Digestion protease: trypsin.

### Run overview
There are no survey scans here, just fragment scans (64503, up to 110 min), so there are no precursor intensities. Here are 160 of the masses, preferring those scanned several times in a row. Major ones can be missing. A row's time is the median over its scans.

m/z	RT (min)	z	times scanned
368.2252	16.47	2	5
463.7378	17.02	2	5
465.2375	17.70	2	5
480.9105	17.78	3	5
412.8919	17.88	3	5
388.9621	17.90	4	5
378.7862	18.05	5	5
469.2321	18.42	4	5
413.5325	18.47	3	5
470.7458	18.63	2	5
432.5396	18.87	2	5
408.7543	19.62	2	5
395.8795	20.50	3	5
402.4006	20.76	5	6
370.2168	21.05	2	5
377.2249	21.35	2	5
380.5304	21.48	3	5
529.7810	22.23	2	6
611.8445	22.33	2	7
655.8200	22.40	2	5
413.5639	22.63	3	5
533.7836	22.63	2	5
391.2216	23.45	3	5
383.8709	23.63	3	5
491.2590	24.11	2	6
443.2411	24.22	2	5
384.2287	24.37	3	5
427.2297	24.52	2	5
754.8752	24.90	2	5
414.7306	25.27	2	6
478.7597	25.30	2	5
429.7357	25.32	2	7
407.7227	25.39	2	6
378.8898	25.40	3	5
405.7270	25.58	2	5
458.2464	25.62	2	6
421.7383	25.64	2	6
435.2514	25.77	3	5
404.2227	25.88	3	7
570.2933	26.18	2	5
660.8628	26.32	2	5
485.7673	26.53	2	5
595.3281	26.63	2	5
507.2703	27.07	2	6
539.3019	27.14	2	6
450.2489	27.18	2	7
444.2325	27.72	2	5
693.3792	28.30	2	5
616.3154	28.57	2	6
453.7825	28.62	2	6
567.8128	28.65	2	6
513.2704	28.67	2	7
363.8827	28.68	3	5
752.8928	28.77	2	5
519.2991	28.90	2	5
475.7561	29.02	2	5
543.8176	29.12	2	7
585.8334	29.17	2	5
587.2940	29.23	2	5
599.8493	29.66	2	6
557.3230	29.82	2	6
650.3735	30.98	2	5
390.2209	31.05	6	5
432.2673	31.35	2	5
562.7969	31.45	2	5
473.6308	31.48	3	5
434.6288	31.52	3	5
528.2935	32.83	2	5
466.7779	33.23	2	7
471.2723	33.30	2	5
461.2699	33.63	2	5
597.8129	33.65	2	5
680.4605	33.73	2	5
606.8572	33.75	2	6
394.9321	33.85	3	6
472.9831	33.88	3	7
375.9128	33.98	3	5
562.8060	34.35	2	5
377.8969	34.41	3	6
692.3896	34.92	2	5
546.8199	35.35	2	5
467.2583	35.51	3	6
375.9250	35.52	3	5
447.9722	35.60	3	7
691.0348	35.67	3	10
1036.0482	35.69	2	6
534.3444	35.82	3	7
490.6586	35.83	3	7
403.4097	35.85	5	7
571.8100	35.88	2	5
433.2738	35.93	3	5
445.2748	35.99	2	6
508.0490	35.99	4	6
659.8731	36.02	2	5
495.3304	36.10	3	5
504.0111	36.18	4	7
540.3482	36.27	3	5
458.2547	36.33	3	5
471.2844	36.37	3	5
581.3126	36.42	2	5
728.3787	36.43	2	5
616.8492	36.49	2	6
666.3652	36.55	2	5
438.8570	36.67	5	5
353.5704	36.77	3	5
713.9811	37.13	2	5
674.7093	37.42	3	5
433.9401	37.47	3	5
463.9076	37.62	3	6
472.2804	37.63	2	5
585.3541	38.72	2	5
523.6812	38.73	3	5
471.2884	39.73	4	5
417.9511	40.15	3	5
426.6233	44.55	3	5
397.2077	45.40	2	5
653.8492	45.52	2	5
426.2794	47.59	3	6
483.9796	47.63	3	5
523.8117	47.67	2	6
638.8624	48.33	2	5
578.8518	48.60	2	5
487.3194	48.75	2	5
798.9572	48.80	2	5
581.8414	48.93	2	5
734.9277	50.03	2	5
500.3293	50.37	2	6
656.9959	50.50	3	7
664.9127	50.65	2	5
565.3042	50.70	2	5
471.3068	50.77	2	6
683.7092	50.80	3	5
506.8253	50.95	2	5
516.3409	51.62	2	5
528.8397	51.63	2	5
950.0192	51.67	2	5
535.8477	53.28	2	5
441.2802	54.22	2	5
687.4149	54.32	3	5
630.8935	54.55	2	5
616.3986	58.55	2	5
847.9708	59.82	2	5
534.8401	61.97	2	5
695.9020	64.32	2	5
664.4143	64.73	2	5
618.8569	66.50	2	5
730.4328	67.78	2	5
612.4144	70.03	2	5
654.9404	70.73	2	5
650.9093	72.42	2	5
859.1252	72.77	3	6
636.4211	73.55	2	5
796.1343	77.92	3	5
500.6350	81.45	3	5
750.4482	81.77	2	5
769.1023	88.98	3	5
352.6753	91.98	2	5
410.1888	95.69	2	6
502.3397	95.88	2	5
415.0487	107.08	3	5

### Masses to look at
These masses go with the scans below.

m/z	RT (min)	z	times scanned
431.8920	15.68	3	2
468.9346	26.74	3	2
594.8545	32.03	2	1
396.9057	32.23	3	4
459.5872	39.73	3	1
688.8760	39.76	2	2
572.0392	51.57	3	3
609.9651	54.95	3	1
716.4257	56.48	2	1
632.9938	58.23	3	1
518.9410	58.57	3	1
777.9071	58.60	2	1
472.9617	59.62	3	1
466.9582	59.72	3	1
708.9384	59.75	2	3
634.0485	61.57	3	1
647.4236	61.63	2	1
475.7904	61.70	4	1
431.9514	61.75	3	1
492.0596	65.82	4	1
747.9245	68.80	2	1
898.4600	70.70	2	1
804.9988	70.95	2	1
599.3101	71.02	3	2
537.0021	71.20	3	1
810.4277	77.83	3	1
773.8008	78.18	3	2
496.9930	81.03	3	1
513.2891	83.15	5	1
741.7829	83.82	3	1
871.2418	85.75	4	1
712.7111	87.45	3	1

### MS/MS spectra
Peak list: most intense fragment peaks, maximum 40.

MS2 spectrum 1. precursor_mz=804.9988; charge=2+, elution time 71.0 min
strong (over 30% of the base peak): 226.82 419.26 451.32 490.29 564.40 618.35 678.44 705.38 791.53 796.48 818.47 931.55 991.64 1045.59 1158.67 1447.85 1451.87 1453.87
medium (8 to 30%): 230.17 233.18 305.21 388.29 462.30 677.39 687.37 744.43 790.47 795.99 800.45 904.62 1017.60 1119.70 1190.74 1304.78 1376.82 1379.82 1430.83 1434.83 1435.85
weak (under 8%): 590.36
Peak annotations: 451.32 [y1]; 564.40 [y2]; 678.44 [y3]; 791.53 [y4]; 904.62 [y5]; 991.64 [y6]; 1119.70 [y7]; 1190.74 [y8]; 419.26 [b1]; 490.29 [b2]; 618.35 [b3]; 705.38 [b4]; 818.47 [b5]; 931.55 [b6]; 1045.59 [b7]; 1158.67 [b8]; 687.37 [b4-H2O]; 800.45 [b5-H2O]; 462.30 [a2]; 590.36 [a3]; 677.39 [a4]; 790.47 [a5]; 1017.60 [a7]; 795.99 [precursor-H2O^2]; 796.48 [precursor-NH3^2]; 305.21 [cleaved tag]
Leading candidate: (+304.21)-NAQSILNLK(+304.21) [firm]

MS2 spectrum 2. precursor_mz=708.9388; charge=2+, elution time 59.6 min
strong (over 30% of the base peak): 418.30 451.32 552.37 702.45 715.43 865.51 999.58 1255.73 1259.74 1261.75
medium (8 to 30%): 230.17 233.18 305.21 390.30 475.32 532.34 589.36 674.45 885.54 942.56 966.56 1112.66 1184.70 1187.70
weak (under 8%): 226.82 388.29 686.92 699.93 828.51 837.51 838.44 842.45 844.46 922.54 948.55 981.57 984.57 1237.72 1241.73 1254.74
Peak annotations: 451.32 [y1]; 552.37 [y2]; 715.43 [y3]; 828.51 [y4]; 885.54 [y5]; 942.56 [y6]; 999.58 [y7]; 418.30 [b1]; 475.32 [b2]; 532.34 [b3]; 589.36 [b4]; 702.45 [b5]; 865.51 [b6]; 966.56 [b7]; 981.57 [y7-H2O]; 948.55 [b7-H2O]; 390.30 [a1]; 674.45 [a5]; 837.51 [a6]; 699.93 [precursor-H2O^2]; 305.21 [cleaved tag]
Leading candidate: (+304.21)-IGGGIYTK(+304.21) [firm]

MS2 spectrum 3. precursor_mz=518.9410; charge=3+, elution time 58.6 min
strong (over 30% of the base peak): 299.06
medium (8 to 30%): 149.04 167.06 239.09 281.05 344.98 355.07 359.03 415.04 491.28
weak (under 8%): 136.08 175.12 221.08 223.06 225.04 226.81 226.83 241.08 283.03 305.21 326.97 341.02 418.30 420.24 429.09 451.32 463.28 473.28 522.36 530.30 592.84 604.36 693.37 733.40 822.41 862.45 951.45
Peak annotations: 175.12 [y1]; 473.28 [y4]; 530.30 [y5]; 693.37 [y6]; 822.41 [y7]; 951.45 [y8]; 420.24 [b1]; 491.28 [b2]; 604.36 [b3]; 733.40 [b4]; 862.45 [b5]; 463.28 [a2]; 136.08 [immonium Y]; 305.21 [cleaved tag]
Leading candidate: (+304.21)-DAIEEYGNAIR [firm]

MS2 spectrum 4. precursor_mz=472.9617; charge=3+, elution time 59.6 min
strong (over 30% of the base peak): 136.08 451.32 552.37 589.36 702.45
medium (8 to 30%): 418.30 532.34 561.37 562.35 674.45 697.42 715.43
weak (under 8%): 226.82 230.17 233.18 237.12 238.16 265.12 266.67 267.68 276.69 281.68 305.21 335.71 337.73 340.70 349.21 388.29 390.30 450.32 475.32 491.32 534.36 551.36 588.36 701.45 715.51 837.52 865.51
Same neutral mass as scan 2, at another charge and at about the same time. Recurring here: scan 2's b2, b3, b4, b5, b6, y1, y2 and y3.
Peak annotations: 451.32 [y1]; 552.37 [y2]; 276.69 [y2^2]; 715.43 [y3]; 418.30 [b1]; 475.32 [b2]; 532.34 [b3]; 589.36 [b4]; 702.45 [b5]; 865.51 [b6]; 534.36 [y2-H2O]; 267.68 [y2-H2O^2]; 697.42 [y3-H2O]; 349.21 [y3-H2O^2]; 390.30 [a1]; 561.37 [a4]; 674.45 [a5]; 837.52 [a6]; 237.12 [internal YT-CO]; 265.12 [internal YT]; 136.08 [immonium Y]; 305.21 [cleaved tag]
Leading candidate: (+304.21)-IGGGIYTK(+304.21) [firm]

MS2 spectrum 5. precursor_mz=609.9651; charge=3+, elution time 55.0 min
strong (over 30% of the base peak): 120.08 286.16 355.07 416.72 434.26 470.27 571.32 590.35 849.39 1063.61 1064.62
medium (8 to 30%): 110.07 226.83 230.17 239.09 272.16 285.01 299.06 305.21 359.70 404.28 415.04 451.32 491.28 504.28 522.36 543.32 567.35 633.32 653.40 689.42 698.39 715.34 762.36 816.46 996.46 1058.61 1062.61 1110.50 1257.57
Peak annotations: 504.28 [y4]; 633.32 [y5]; 762.36 [y6]; 849.39 [y7]; 996.46 [y8]; 1110.50 [y9]; 1257.57 [y10]; 434.26 [b1]; 571.32 [b2]; 286.16 [b2^2]; 359.70 [b3^2]; 416.72 [b4^2]; 543.32 [a2]; 110.07 [immonium H]; 120.08 [immonium F]; 305.21 [cleaved tag]
Leading candidate: (+304.21)-EHFNFSEEEISR [firm]

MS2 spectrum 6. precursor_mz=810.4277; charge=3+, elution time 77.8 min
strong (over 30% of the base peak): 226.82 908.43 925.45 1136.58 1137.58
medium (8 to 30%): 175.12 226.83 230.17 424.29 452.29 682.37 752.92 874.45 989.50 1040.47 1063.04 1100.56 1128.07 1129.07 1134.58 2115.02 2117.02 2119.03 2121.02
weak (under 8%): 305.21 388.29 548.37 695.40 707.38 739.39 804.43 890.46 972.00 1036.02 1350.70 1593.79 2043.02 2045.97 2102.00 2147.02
Peak annotations: 175.12 [y1]; 707.38 [y6]; 925.45 [y7]; 1040.47 [y8]; 874.45 [y12^2]; 989.50 [y14^2]; 452.29 [b1]; 682.37 [b3]; 739.39 [b4]; 695.40 [b7^2]; 752.92 [b8^2]; 890.46 [b10^2]; 972.00 [b11^2]; 1036.02 [b12^2]; 908.43 [y7-NH3]; 424.29 [a1]; 804.43 [precursor-H2O^3]; 305.21 [cleaved tag]
Leading candidate: (+304.21)-FTEGAFK(+304.21)DW(+31.99)GYQLAR [good]

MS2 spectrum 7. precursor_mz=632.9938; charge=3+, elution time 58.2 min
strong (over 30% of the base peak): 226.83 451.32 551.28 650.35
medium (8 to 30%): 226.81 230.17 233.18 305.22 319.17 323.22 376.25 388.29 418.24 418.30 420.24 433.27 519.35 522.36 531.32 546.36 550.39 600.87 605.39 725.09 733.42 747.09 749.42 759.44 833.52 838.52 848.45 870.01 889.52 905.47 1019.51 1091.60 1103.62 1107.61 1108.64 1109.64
Peak annotations: 319.17 [y3]; 418.24 [y4]; 531.32 [y5]; 733.42 [y7]; 848.45 [y8]; 905.47 [y9]; 1019.51 [y10]; 420.24 [b1]; 551.28 [b2]; 650.35 [b3]; 749.42 [b4]; 305.22 [cleaved tag]
Leading candidate: (+304.21)-DMVVENGDTTLVSGR [firm]

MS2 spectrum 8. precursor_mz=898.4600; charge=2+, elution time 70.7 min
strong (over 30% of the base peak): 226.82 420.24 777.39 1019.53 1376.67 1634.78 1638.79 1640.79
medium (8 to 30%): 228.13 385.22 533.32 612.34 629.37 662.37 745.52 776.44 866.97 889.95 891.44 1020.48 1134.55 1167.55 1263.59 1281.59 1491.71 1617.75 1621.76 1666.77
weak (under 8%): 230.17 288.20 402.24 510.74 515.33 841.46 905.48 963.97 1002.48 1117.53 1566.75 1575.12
Peak annotations: 288.20 [y2]; 402.24 [y3]; 515.33 [y4]; 629.37 [y5]; 776.44 [y6]; 905.48 [y7]; 1019.53 [y8]; 1134.55 [y9]; 1263.59 [y10]; 1376.67 [y11]; 420.24 [b1]; 533.32 [b2]; 662.37 [b3]; 777.39 [b4]; 891.44 [b5]; 1020.48 [b6]; 1167.55 [b7]; 1281.59 [b8]; 385.22 [y3-NH3]; 612.34 [y5-NH3]; 1117.53 [y9-NH3]; 1491.71 [b10-NH3]; 889.95 [precursor-NH3^2]; 228.13 [internal NL]
Leading candidate: (+304.21)-DIEDNEFNLNIR [firm]

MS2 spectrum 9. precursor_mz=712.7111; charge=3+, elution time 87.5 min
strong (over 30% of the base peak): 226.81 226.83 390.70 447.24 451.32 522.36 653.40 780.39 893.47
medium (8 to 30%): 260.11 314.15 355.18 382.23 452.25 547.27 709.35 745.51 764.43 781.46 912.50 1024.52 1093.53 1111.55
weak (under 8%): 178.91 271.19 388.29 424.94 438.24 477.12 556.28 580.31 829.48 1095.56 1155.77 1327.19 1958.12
Peak annotations: 451.32 [y1]; 522.36 [y2]; 653.40 [y3]; 781.46 [y4]; 912.50 [y5]; 452.25 [b1]; 580.31 [b2]; 709.35 [b3]; 780.39 [b4]; 893.47 [b5]; 1024.52 [b6]; 1111.55 [b7]; 764.43 [y4-NH3]; 829.48 [b5-CH4SO]; 1093.53 [b7-H2O]; 260.11 [internal MQ]
Leading candidate: (+304.21)-M(+15.99)QEALMSLMQMAK(+304.21) [firm]

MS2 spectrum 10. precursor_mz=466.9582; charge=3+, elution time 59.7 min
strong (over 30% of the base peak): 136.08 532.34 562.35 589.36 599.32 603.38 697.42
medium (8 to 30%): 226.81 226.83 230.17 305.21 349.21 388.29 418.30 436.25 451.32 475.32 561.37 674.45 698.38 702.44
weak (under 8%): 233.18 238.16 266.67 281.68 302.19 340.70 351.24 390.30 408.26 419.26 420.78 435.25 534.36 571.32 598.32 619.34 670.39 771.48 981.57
Compared with scan 2, the neutral mass is about 18.01 Da lighter. Recurring here: that scan's b1, b2, b3, b4, b5 and y1. Moved by the same mass: that scan's y2 to 534.36, y3 to 697.42, y7 to 981.57.
Peak annotations: 451.32 [y1]; 534.36 [y2]; 697.42 [y3]; 349.21 [y3^2]; 981.57 [y7]; 418.30 [b1]; 475.32 [b2]; 532.34 [b3]; 589.36 [b4]; 702.44 [b5]; 340.70 [y3-NH3^2]; 390.30 [a1]; 561.37 [a4]; 674.45 [a5]; 136.08 [immonium Y]; 305.21 [cleaved tag]
Leading candidate: (+304.21)-IGGGIYT(-18.01)K(+304.21) [good]

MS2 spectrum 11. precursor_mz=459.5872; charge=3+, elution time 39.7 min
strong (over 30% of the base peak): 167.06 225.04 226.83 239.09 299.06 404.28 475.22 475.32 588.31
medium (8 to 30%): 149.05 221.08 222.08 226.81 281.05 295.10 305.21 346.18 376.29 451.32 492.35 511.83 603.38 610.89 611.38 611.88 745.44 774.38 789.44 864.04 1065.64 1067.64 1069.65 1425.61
Peak annotations: 346.18 [y3]; 475.22 [y4]; 588.31 [y5]; 774.38 [y7]; 404.28 [b1]; 475.32 [b2]; 603.38 [b3]; 789.44 [b5]; 376.29 [a1]; 305.21 [cleaved tag]
Leading candidate: (+304.21)-VAQGELENGR [firm]

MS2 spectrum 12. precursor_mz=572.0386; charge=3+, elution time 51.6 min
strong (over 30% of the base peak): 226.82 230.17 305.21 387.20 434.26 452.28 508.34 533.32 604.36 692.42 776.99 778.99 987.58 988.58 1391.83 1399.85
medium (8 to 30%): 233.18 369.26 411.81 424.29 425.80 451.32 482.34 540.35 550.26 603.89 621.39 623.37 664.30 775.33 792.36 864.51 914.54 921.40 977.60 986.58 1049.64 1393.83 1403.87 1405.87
Peak annotations: 451.32 [y1]; 508.34 [y2]; 623.37 [y3]; 864.51 [y5]; 977.60 [y6]; 369.26 [b1^2]; 425.80 [b2^2]; 482.34 [b3^2]; 603.89 [b5^2]; 305.21 [cleaved tag]
Leading candidate: (+304.21)-K(+304.21)ILQDGK(+304.21) [firm]

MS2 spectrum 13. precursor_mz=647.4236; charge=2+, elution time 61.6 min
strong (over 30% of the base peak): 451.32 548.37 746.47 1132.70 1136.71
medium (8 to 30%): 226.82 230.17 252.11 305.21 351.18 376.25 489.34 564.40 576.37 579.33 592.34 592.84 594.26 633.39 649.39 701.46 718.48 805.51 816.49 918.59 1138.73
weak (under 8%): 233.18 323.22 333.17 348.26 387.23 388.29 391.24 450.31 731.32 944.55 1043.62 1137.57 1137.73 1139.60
Peak annotations: 451.32 [y1]; 548.37 [y2]; 718.48 [y4]; 805.51 [y5]; 918.59 [y6]; 376.25 [b1]; 489.34 [b2]; 576.37 [b3]; 633.39 [b4]; 746.47 [b5]; 348.26 [a1]; 305.21 [cleaved tag]
Leading candidate: (+304.21)-ALSGLPK(+304.21) [firm]

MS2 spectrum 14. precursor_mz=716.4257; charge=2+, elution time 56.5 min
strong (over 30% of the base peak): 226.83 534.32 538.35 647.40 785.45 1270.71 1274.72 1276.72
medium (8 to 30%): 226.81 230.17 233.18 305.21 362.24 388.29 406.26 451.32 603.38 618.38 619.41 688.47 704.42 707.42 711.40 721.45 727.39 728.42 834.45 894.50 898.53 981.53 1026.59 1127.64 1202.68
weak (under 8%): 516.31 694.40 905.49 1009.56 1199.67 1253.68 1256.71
Peak annotations: 451.32 [y1]; 538.35 [y2]; 728.42 [y3]; 785.45 [y4]; 898.53 [y5]; 1026.59 [y6]; 406.26 [b1]; 534.32 [b2]; 647.40 [b3]; 704.42 [b4]; 894.50 [b5]; 981.53 [b6]; 711.40 [y3-NH3]; 1009.56 [y6-NH3]; 516.31 [b2-H2O]; 619.41 [a3]; 707.42 [precursor-H2O^2]; 305.21 [cleaved tag]
Leading candidate: (+304.21)-TQLGW(+3.99)SK(+304.21) [good]

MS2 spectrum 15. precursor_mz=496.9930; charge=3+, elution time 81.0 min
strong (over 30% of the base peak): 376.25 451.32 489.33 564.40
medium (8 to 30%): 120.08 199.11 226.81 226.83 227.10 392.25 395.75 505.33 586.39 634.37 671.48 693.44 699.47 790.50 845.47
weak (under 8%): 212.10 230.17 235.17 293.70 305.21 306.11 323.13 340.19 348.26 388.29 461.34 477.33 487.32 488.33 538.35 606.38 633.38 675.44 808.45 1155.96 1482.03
Peak annotations: 451.32 [y1]; 564.40 [y2]; 693.44 [y3]; 790.50 [y4]; 395.75 [y4^2]; 376.25 [b1]; 489.33 [b2]; 586.39 [b3]; 699.47 [b4]; 675.44 [y3-H2O]; 348.26 [a1]; 461.34 [a2]; 671.48 [a4]; 199.11 [internal PE-CO]; 227.10 [internal PE]; 340.19 [internal LPE]; 305.21 [cleaved tag]
Leading candidate: (+304.21)-ALPLPELK(+304.21) [firm]

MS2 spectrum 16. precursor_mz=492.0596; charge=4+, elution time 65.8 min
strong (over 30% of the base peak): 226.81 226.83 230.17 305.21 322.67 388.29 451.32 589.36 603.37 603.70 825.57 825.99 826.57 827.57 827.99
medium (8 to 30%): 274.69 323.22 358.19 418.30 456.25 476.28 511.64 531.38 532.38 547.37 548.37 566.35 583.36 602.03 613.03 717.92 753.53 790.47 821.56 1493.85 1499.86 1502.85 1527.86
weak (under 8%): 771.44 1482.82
Peak annotations: none made
Leading candidate: unidentified

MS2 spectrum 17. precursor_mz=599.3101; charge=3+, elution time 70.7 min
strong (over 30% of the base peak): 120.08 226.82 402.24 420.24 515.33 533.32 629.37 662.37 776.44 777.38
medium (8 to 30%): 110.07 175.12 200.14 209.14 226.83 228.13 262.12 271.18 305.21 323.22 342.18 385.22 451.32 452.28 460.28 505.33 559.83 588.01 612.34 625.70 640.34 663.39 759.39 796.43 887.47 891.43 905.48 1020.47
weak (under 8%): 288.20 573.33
Same neutral mass as scan 8, at another charge and at about the same time. Shared peaks include scan 8's b5, b6, y2, y3, y4, y5, y6 and y7.
Peak annotations: 175.12 [y1]; 288.20 [y2]; 402.24 [y3]; 515.33 [y4]; 629.37 [y5]; 776.44 [y6]; 905.48 [y7]; 420.24 [b1]; 533.32 [b2]; 662.37 [b3]; 891.43 [b5]; 1020.47 [b6]; 271.18 [y2-NH3]; 385.22 [y3-NH3]; 612.34 [y5-NH3]; 887.47 [y7-H2O]; 759.39 [b4-H2O]; 505.33 [a2]; 200.14 [internal NL-CO]; 228.13 [internal NL]; 262.12 [internal FN]; 342.18 [internal NLN]; 120.08 [immonium F]; 305.21 [cleaved tag]
Leading candidate: (+304.21)-DIEDNEFNLNIR [firm]

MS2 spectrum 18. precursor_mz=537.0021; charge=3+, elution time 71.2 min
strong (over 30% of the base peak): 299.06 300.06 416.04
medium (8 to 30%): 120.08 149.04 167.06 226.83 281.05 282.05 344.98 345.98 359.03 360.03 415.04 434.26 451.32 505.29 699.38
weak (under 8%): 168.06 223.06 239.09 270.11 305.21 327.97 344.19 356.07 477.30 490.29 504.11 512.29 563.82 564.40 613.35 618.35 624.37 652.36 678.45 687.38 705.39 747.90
The same neutral mass as scan 1, at another charge and at about the same time. The peaks in common include scan 1's b2, b3, b4, y1, y2 and y3.
Peak annotations: 451.32 [y1]; 564.40 [y2]; 678.45 [y3]; 490.29 [b2]; 618.35 [b3]; 705.39 [b4]; 687.38 [b4-H2O]; 305.21 [cleaved tag]
Leading candidate: (+304.21)-NAQSILNLK(+304.21) [good]

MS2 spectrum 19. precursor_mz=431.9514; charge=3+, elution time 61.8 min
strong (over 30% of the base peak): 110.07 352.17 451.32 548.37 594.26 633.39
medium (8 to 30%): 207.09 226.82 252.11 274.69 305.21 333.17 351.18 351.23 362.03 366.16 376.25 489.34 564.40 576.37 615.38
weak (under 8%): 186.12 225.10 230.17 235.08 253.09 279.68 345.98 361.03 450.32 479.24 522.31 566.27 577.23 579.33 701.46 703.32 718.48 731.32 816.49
Same neutral mass as scan 13, in a different charge state and at about the same time. Recurring here: scan 13's b1, b2, b3, b4, y1, y2 and y4.
Peak annotations: 451.32 [y1]; 548.37 [y2]; 274.69 [y2^2]; 718.48 [y4]; 376.25 [b1]; 489.34 [b2]; 576.37 [b3]; 633.39 [b4]; 615.38 [b4-H2O]; 305.21 [cleaved tag]
Leading candidate: (+304.21)-ALSGLPK(+304.21) [firm]

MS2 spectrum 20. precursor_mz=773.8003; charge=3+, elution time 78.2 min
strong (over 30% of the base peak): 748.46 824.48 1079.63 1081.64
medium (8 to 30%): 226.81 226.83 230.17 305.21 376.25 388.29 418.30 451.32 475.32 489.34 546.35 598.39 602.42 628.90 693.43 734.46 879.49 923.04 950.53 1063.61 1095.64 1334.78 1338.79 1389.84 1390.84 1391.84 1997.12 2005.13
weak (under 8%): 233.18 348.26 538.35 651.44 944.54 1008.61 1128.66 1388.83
Peak annotations: 451.32 [y1]; 598.39 [y2]; 824.48 [y4]; 628.90 [y5^2]; 923.04 [y11^2]; 376.25 [b1]; 475.32 [b2]; 546.35 [b3]; 693.43 [b4]; 879.49 [b6]; 950.53 [b7]; 1063.61 [b8]; 748.46 [b9^2]; 348.26 [a1]; 305.21 [cleaved tag]
Leading candidate: (+304.21)-AVAFGEALK(+304.21)PEFK(+304.21) [firm]

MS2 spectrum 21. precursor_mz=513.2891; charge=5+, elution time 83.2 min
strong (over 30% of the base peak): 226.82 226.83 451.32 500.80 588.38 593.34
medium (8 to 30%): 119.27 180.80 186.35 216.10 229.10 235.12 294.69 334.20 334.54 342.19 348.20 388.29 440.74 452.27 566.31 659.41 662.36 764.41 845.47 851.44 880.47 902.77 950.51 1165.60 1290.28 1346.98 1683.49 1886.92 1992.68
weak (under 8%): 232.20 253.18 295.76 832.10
Peak annotations: 451.32 [y1]; 588.38 [y2]; 294.69 [y2^2]; 659.41 [y3]; 452.27 [y5^2]; 500.80 [y6^2]; 334.20 [y6^3]; 593.34 [y8^2]; 216.10 [b2]; 662.36 [b6]; 880.47 [b8]; 440.74 [b8^2]; 1165.60 [b11]; 229.10 [internal PM]; 235.12 [internal PH]; 342.19 [internal PML]; 348.20 [internal PHI]; 566.31 [internal PHIFA]; 334.54 [y6^3 iso1]
Leading candidate: TNVPHIFAIGDIVGQPMLAHK(+304.21) [firm]

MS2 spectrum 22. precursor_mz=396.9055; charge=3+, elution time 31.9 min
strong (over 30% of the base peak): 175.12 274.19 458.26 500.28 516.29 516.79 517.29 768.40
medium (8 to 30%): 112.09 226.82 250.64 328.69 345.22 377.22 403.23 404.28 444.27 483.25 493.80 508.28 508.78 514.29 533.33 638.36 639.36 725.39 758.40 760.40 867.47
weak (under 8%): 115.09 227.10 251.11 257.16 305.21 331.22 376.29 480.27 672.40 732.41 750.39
Peak annotations: 175.12 [y1]; 274.19 [y2]; 403.23 [y3]; 500.28 [y4]; 250.64 [y4^2]; 328.69 [y5^2]; 404.28 [b1]; 533.33 [b2]; 345.22 [b3^2]; 458.26 [b5^2]; 257.16 [y2-NH3]; 483.25 [y4-NH3]; 639.36 [y5-NH3]; 768.40 [y6-NH3]; 672.40 [b3-NH3]; 376.29 [a1]; 227.10 [internal PE]; 112.09 [immonium R-NH3]; 305.21 [cleaved tag]
Leading candidate: (+304.21)-VERPEVR [firm]

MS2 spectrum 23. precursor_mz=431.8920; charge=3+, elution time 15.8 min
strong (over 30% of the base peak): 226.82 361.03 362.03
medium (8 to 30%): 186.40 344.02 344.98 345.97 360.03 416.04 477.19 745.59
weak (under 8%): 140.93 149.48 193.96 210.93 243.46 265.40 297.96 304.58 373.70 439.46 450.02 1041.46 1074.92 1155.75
Peak annotations: none made
Leading candidate: unassigned

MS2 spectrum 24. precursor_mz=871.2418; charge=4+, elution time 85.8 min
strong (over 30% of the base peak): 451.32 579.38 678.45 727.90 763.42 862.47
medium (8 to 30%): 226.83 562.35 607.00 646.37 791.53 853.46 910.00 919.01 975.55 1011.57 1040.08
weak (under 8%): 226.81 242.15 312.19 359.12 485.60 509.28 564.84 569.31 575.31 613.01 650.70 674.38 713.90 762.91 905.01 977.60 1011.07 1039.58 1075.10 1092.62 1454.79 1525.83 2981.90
Peak annotations: 451.32 [y1]; 579.38 [y2]; 678.45 [y3]; 791.53 [y4]; 977.60 [y6]; 1092.62 [y7]; 564.84 [b5^2]; 646.37 [b6^2]; 1454.79 [b7]; 727.90 [b7^2]; 1525.83 [b8]; 763.42 [b8^2]; 862.47 [b10^2]; 919.01 [b11^2]; 975.55 [b12^2]; 1011.07 [b13^2]; 1039.58 [b14^2]; 1075.10 [b15^2]; 562.35 [y2-NH3]; 853.46 [b10-H2O^2]; 910.00 [b11-H2O^2]; 242.15 [internal LQ]; 312.19 [internal PTL]; 359.12 [internal QDD]; 1011.57 [b13^2 iso1]; 1040.08 [b14^2 iso1]
Leading candidate: (+304.21)-K(+304.21)GNGYYYAPTLLAGALQDDAIVQK(+304.21) [firm]

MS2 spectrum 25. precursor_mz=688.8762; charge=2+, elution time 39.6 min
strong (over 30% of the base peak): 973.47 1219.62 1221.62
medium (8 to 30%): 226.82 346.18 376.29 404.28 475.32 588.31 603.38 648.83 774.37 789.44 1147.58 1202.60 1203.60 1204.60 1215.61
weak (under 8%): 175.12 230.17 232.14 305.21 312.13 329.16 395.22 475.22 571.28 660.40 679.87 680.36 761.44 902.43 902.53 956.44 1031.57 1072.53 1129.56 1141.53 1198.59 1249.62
Same neutral mass as scan 11, at another charge and at about the same time. The peaks in common include that scan's b1, b2, b3, b5, y3, y4, y5 and y7.
Peak annotations: 175.12 [y1]; 232.14 [y2]; 346.18 [y3]; 475.22 [y4]; 588.31 [y5]; 774.37 [y7]; 902.43 [y8]; 973.47 [y9]; 404.28 [b1]; 475.32 [b2]; 603.38 [b3]; 660.40 [b4]; 789.44 [b5]; 902.53 [b6]; 1031.57 [b7]; 329.16 [y3-NH3]; 571.28 [y5-NH3]; 956.44 [y9-NH3]; 376.29 [a1]; 761.44 [a5]; 679.87 [precursor-H2O^2]; 680.36 [precursor-NH3^2]; 305.21 [cleaved tag]
Leading candidate: (+304.21)-VAQGELENGR [firm]

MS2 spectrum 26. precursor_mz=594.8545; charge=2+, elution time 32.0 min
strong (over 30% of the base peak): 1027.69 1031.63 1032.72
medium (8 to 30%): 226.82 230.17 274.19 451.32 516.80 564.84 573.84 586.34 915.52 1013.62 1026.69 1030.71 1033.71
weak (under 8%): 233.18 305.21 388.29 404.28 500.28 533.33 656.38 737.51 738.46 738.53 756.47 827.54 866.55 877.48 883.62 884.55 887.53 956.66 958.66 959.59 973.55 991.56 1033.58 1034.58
The same neutral mass as scan 22, at another charge and at about the same time. Shared peaks include scan 22's b1, b2, y2 and y4.
Peak annotations: 274.19 [y2]; 500.28 [y4]; 656.38 [y5]; 404.28 [b1]; 533.33 [b2]; 915.52 [b5]; 887.53 [a5]; 586.34 [precursor-NH3^2]; 305.21 [cleaved tag]
Leading candidate: (+304.21)-VERPEVR [good]

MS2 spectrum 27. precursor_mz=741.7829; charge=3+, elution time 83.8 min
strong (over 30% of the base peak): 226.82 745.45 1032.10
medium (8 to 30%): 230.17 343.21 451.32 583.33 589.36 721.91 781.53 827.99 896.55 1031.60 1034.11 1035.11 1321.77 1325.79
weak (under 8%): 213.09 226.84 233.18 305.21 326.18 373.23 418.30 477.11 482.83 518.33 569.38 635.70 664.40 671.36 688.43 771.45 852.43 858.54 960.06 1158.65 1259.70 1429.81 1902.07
Peak annotations: 343.21 [y3]; 569.38 [y5]; 781.53 [y7]; 896.55 [y8]; 1158.65 [y10]; 1259.70 [y11]; 1429.81 [y13]; 482.83 [b4^2]; 664.40 [b7^2]; 721.91 [b8^2]; 771.45 [b9^2]; 827.99 [b10^2]; 326.18 [y3-NH3]; 305.21 [cleaved tag]
Leading candidate: (+304.21)-GK(+304.21)GLTFDDVLIIPAR [firm]

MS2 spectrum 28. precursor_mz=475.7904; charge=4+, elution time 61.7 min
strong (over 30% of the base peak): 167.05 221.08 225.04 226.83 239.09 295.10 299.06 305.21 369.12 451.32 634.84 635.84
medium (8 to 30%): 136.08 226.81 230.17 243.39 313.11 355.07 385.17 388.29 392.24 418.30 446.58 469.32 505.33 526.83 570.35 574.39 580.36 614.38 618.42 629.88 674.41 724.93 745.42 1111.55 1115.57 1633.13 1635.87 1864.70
Peak annotations: 451.32 [y1]; 614.38 [y2]; 392.24 [b1]; 505.33 [b2]; 469.32 [b3^2]; 526.83 [b4^2]; 570.35 [b5^2]; 136.08 [immonium Y]; 305.21 [cleaved tag]
Leading candidate: (+304.21)-SIK(+304.21)DSFYK(+304.21) [firm]

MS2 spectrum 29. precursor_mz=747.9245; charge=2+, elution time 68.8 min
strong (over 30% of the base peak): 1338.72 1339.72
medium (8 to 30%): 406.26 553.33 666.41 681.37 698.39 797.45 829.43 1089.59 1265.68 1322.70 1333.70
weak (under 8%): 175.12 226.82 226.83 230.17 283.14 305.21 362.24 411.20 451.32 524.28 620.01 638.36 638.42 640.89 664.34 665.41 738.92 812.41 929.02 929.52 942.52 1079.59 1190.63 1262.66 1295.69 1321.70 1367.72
Peak annotations: 175.12 [y1]; 698.39 [y6]; 829.43 [y7]; 942.52 [y8]; 1089.59 [y9]; 406.26 [b1]; 553.33 [b2]; 666.41 [b3]; 797.45 [b4]; 1079.59 [b7]; 681.37 [y6-NH3]; 812.41 [y7-NH3]; 638.42 [a3]; 738.92 [precursor-H2O^2]; 283.14 [internal PGQ]; 411.20 [internal PGQQ]; 524.28 [internal PGQQL]; 305.21 [cleaved tag]
Leading candidate: (+304.21)-TFIMPGQQLR [firm]

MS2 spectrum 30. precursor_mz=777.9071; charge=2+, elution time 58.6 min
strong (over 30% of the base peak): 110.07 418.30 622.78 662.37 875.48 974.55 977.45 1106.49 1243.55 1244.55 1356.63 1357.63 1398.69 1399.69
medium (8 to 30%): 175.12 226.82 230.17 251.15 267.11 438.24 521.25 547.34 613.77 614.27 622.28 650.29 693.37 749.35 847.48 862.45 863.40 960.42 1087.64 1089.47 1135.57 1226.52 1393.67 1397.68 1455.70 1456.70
Same neutral mass as scan 3, in a different charge state and at about the same time. Recurring here: scan 3's b5, y1 and y6.
Peak annotations: 175.12 [y1]; 693.37 [y6]; 1135.57 [y10]; 862.45 [b5]
Leading candidate: (+304.21)-DAIEEYGNAIR [good]
Likely co-fragmented peptide: (+304.21)-IEDNVVIHENNVENMTR, 3+, precursor 777.39. Ions: 521.25 [y4]; 547.34 [b2]; 650.29 [y5]; 662.37 [b3]; 863.40 [y7]; 875.48 [b5]; 974.55 [b6]; 977.45 [y8]; 1106.49 [y9]; 1243.55 [y10]; 1356.63 [y11]; 1455.70 [y12]

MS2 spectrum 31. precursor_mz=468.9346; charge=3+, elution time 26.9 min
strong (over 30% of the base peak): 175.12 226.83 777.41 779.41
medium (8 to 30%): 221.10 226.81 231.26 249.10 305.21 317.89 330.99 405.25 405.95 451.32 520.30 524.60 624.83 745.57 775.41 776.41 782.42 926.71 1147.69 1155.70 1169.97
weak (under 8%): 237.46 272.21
Peak annotations: none made
Leading candidate: no peptide assigned

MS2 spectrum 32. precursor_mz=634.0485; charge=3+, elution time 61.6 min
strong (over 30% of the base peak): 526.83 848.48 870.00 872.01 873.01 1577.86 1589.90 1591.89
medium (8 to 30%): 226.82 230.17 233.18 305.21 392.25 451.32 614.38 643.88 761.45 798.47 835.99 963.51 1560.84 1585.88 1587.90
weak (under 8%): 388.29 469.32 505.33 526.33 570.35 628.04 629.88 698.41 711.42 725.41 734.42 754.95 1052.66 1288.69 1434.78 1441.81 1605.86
Same neutral mass as scan 28, in a different charge state and at about the same time. The peaks in common include scan 28's b1, b2, b3^2, b4^2, b5^2, y1 and y2.
Peak annotations: 451.32 [y1]; 614.38 [y2]; 761.45 [y3]; 848.48 [y4]; 963.51 [y5]; 698.41 [y6^2]; 754.95 [y7^2]; 392.25 [b1]; 505.33 [b2]; 469.32 [b3^2]; 1052.66 [b4]; 526.83 [b4^2]; 570.35 [b5^2]; 643.88 [b6^2]; 725.41 [b7^2]; 628.04 [precursor-H2O^3]; 305.21 [cleaved tag]
Leading candidate: (+304.21)-SIK(+304.21)DSFYK(+304.21) [firm]

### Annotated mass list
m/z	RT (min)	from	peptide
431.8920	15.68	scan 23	unlabelled
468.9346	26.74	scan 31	unlabelled
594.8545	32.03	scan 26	(+304.21)-VERPEVR
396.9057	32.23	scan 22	(+304.21)-VERPEVR
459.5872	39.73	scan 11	(+304.21)-VAQGELENGR
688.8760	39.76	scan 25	(+304.21)-VAQGELENGR
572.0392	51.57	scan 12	(+304.21)-K(+304.21)ILQDGK(+304.21)
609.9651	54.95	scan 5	(+304.21)-EHFNFSEEEISR
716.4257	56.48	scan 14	(+304.21)-TQLGW(+3.99)SK(+304.21)
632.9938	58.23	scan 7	(+304.21)-DMVVENGDTTLVSGR
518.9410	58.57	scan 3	(+304.21)-DAIEEYGNAIR
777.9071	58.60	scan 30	(+304.21)-DAIEEYGNAIR
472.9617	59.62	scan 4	(+304.21)-IGGGIYTK(+304.21)
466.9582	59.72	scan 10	(+304.21)-IGGGIYT(-18.01)K(+304.21)
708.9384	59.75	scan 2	(+304.21)-IGGGIYTK(+304.21)
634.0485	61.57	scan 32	(+304.21)-SIK(+304.21)DSFYK(+304.21)
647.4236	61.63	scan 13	(+304.21)-ALSGLPK(+304.21)
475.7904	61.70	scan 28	(+304.21)-SIK(+304.21)DSFYK(+304.21)
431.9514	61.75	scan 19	(+304.21)-ALSGLPK(+304.21)
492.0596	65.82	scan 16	unlabelled
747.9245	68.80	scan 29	(+304.21)-TFIMPGQQLR
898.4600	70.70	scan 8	(+304.21)-DIEDNEFNLNIR
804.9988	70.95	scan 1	(+304.21)-NAQSILNLK(+304.21)
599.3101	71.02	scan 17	(+304.21)-DIEDNEFNLNIR
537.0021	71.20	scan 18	(+304.21)-NAQSILNLK(+304.21)
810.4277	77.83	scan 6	(+304.21)-FTEGAFK(+304.21)DW(+31.99)GYQLAR
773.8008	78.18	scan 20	(+304.21)-AVAFGEALK(+304.21)PEFK(+304.21)
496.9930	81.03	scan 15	(+304.21)-ALPLPELK(+304.21)
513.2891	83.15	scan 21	TNVPHIFAIGDIVGQPMLAHK(+304.21)
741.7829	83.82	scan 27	(+304.21)-GK(+304.21)GLTFDDVLIIPAR
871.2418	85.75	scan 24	(+304.21)-K(+304.21)GNGYYYAPTLLAGALQDDAIVQK(+304.21)
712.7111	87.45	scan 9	(+304.21)-M(+15.99)QEALMSLMQMAK(+304.21)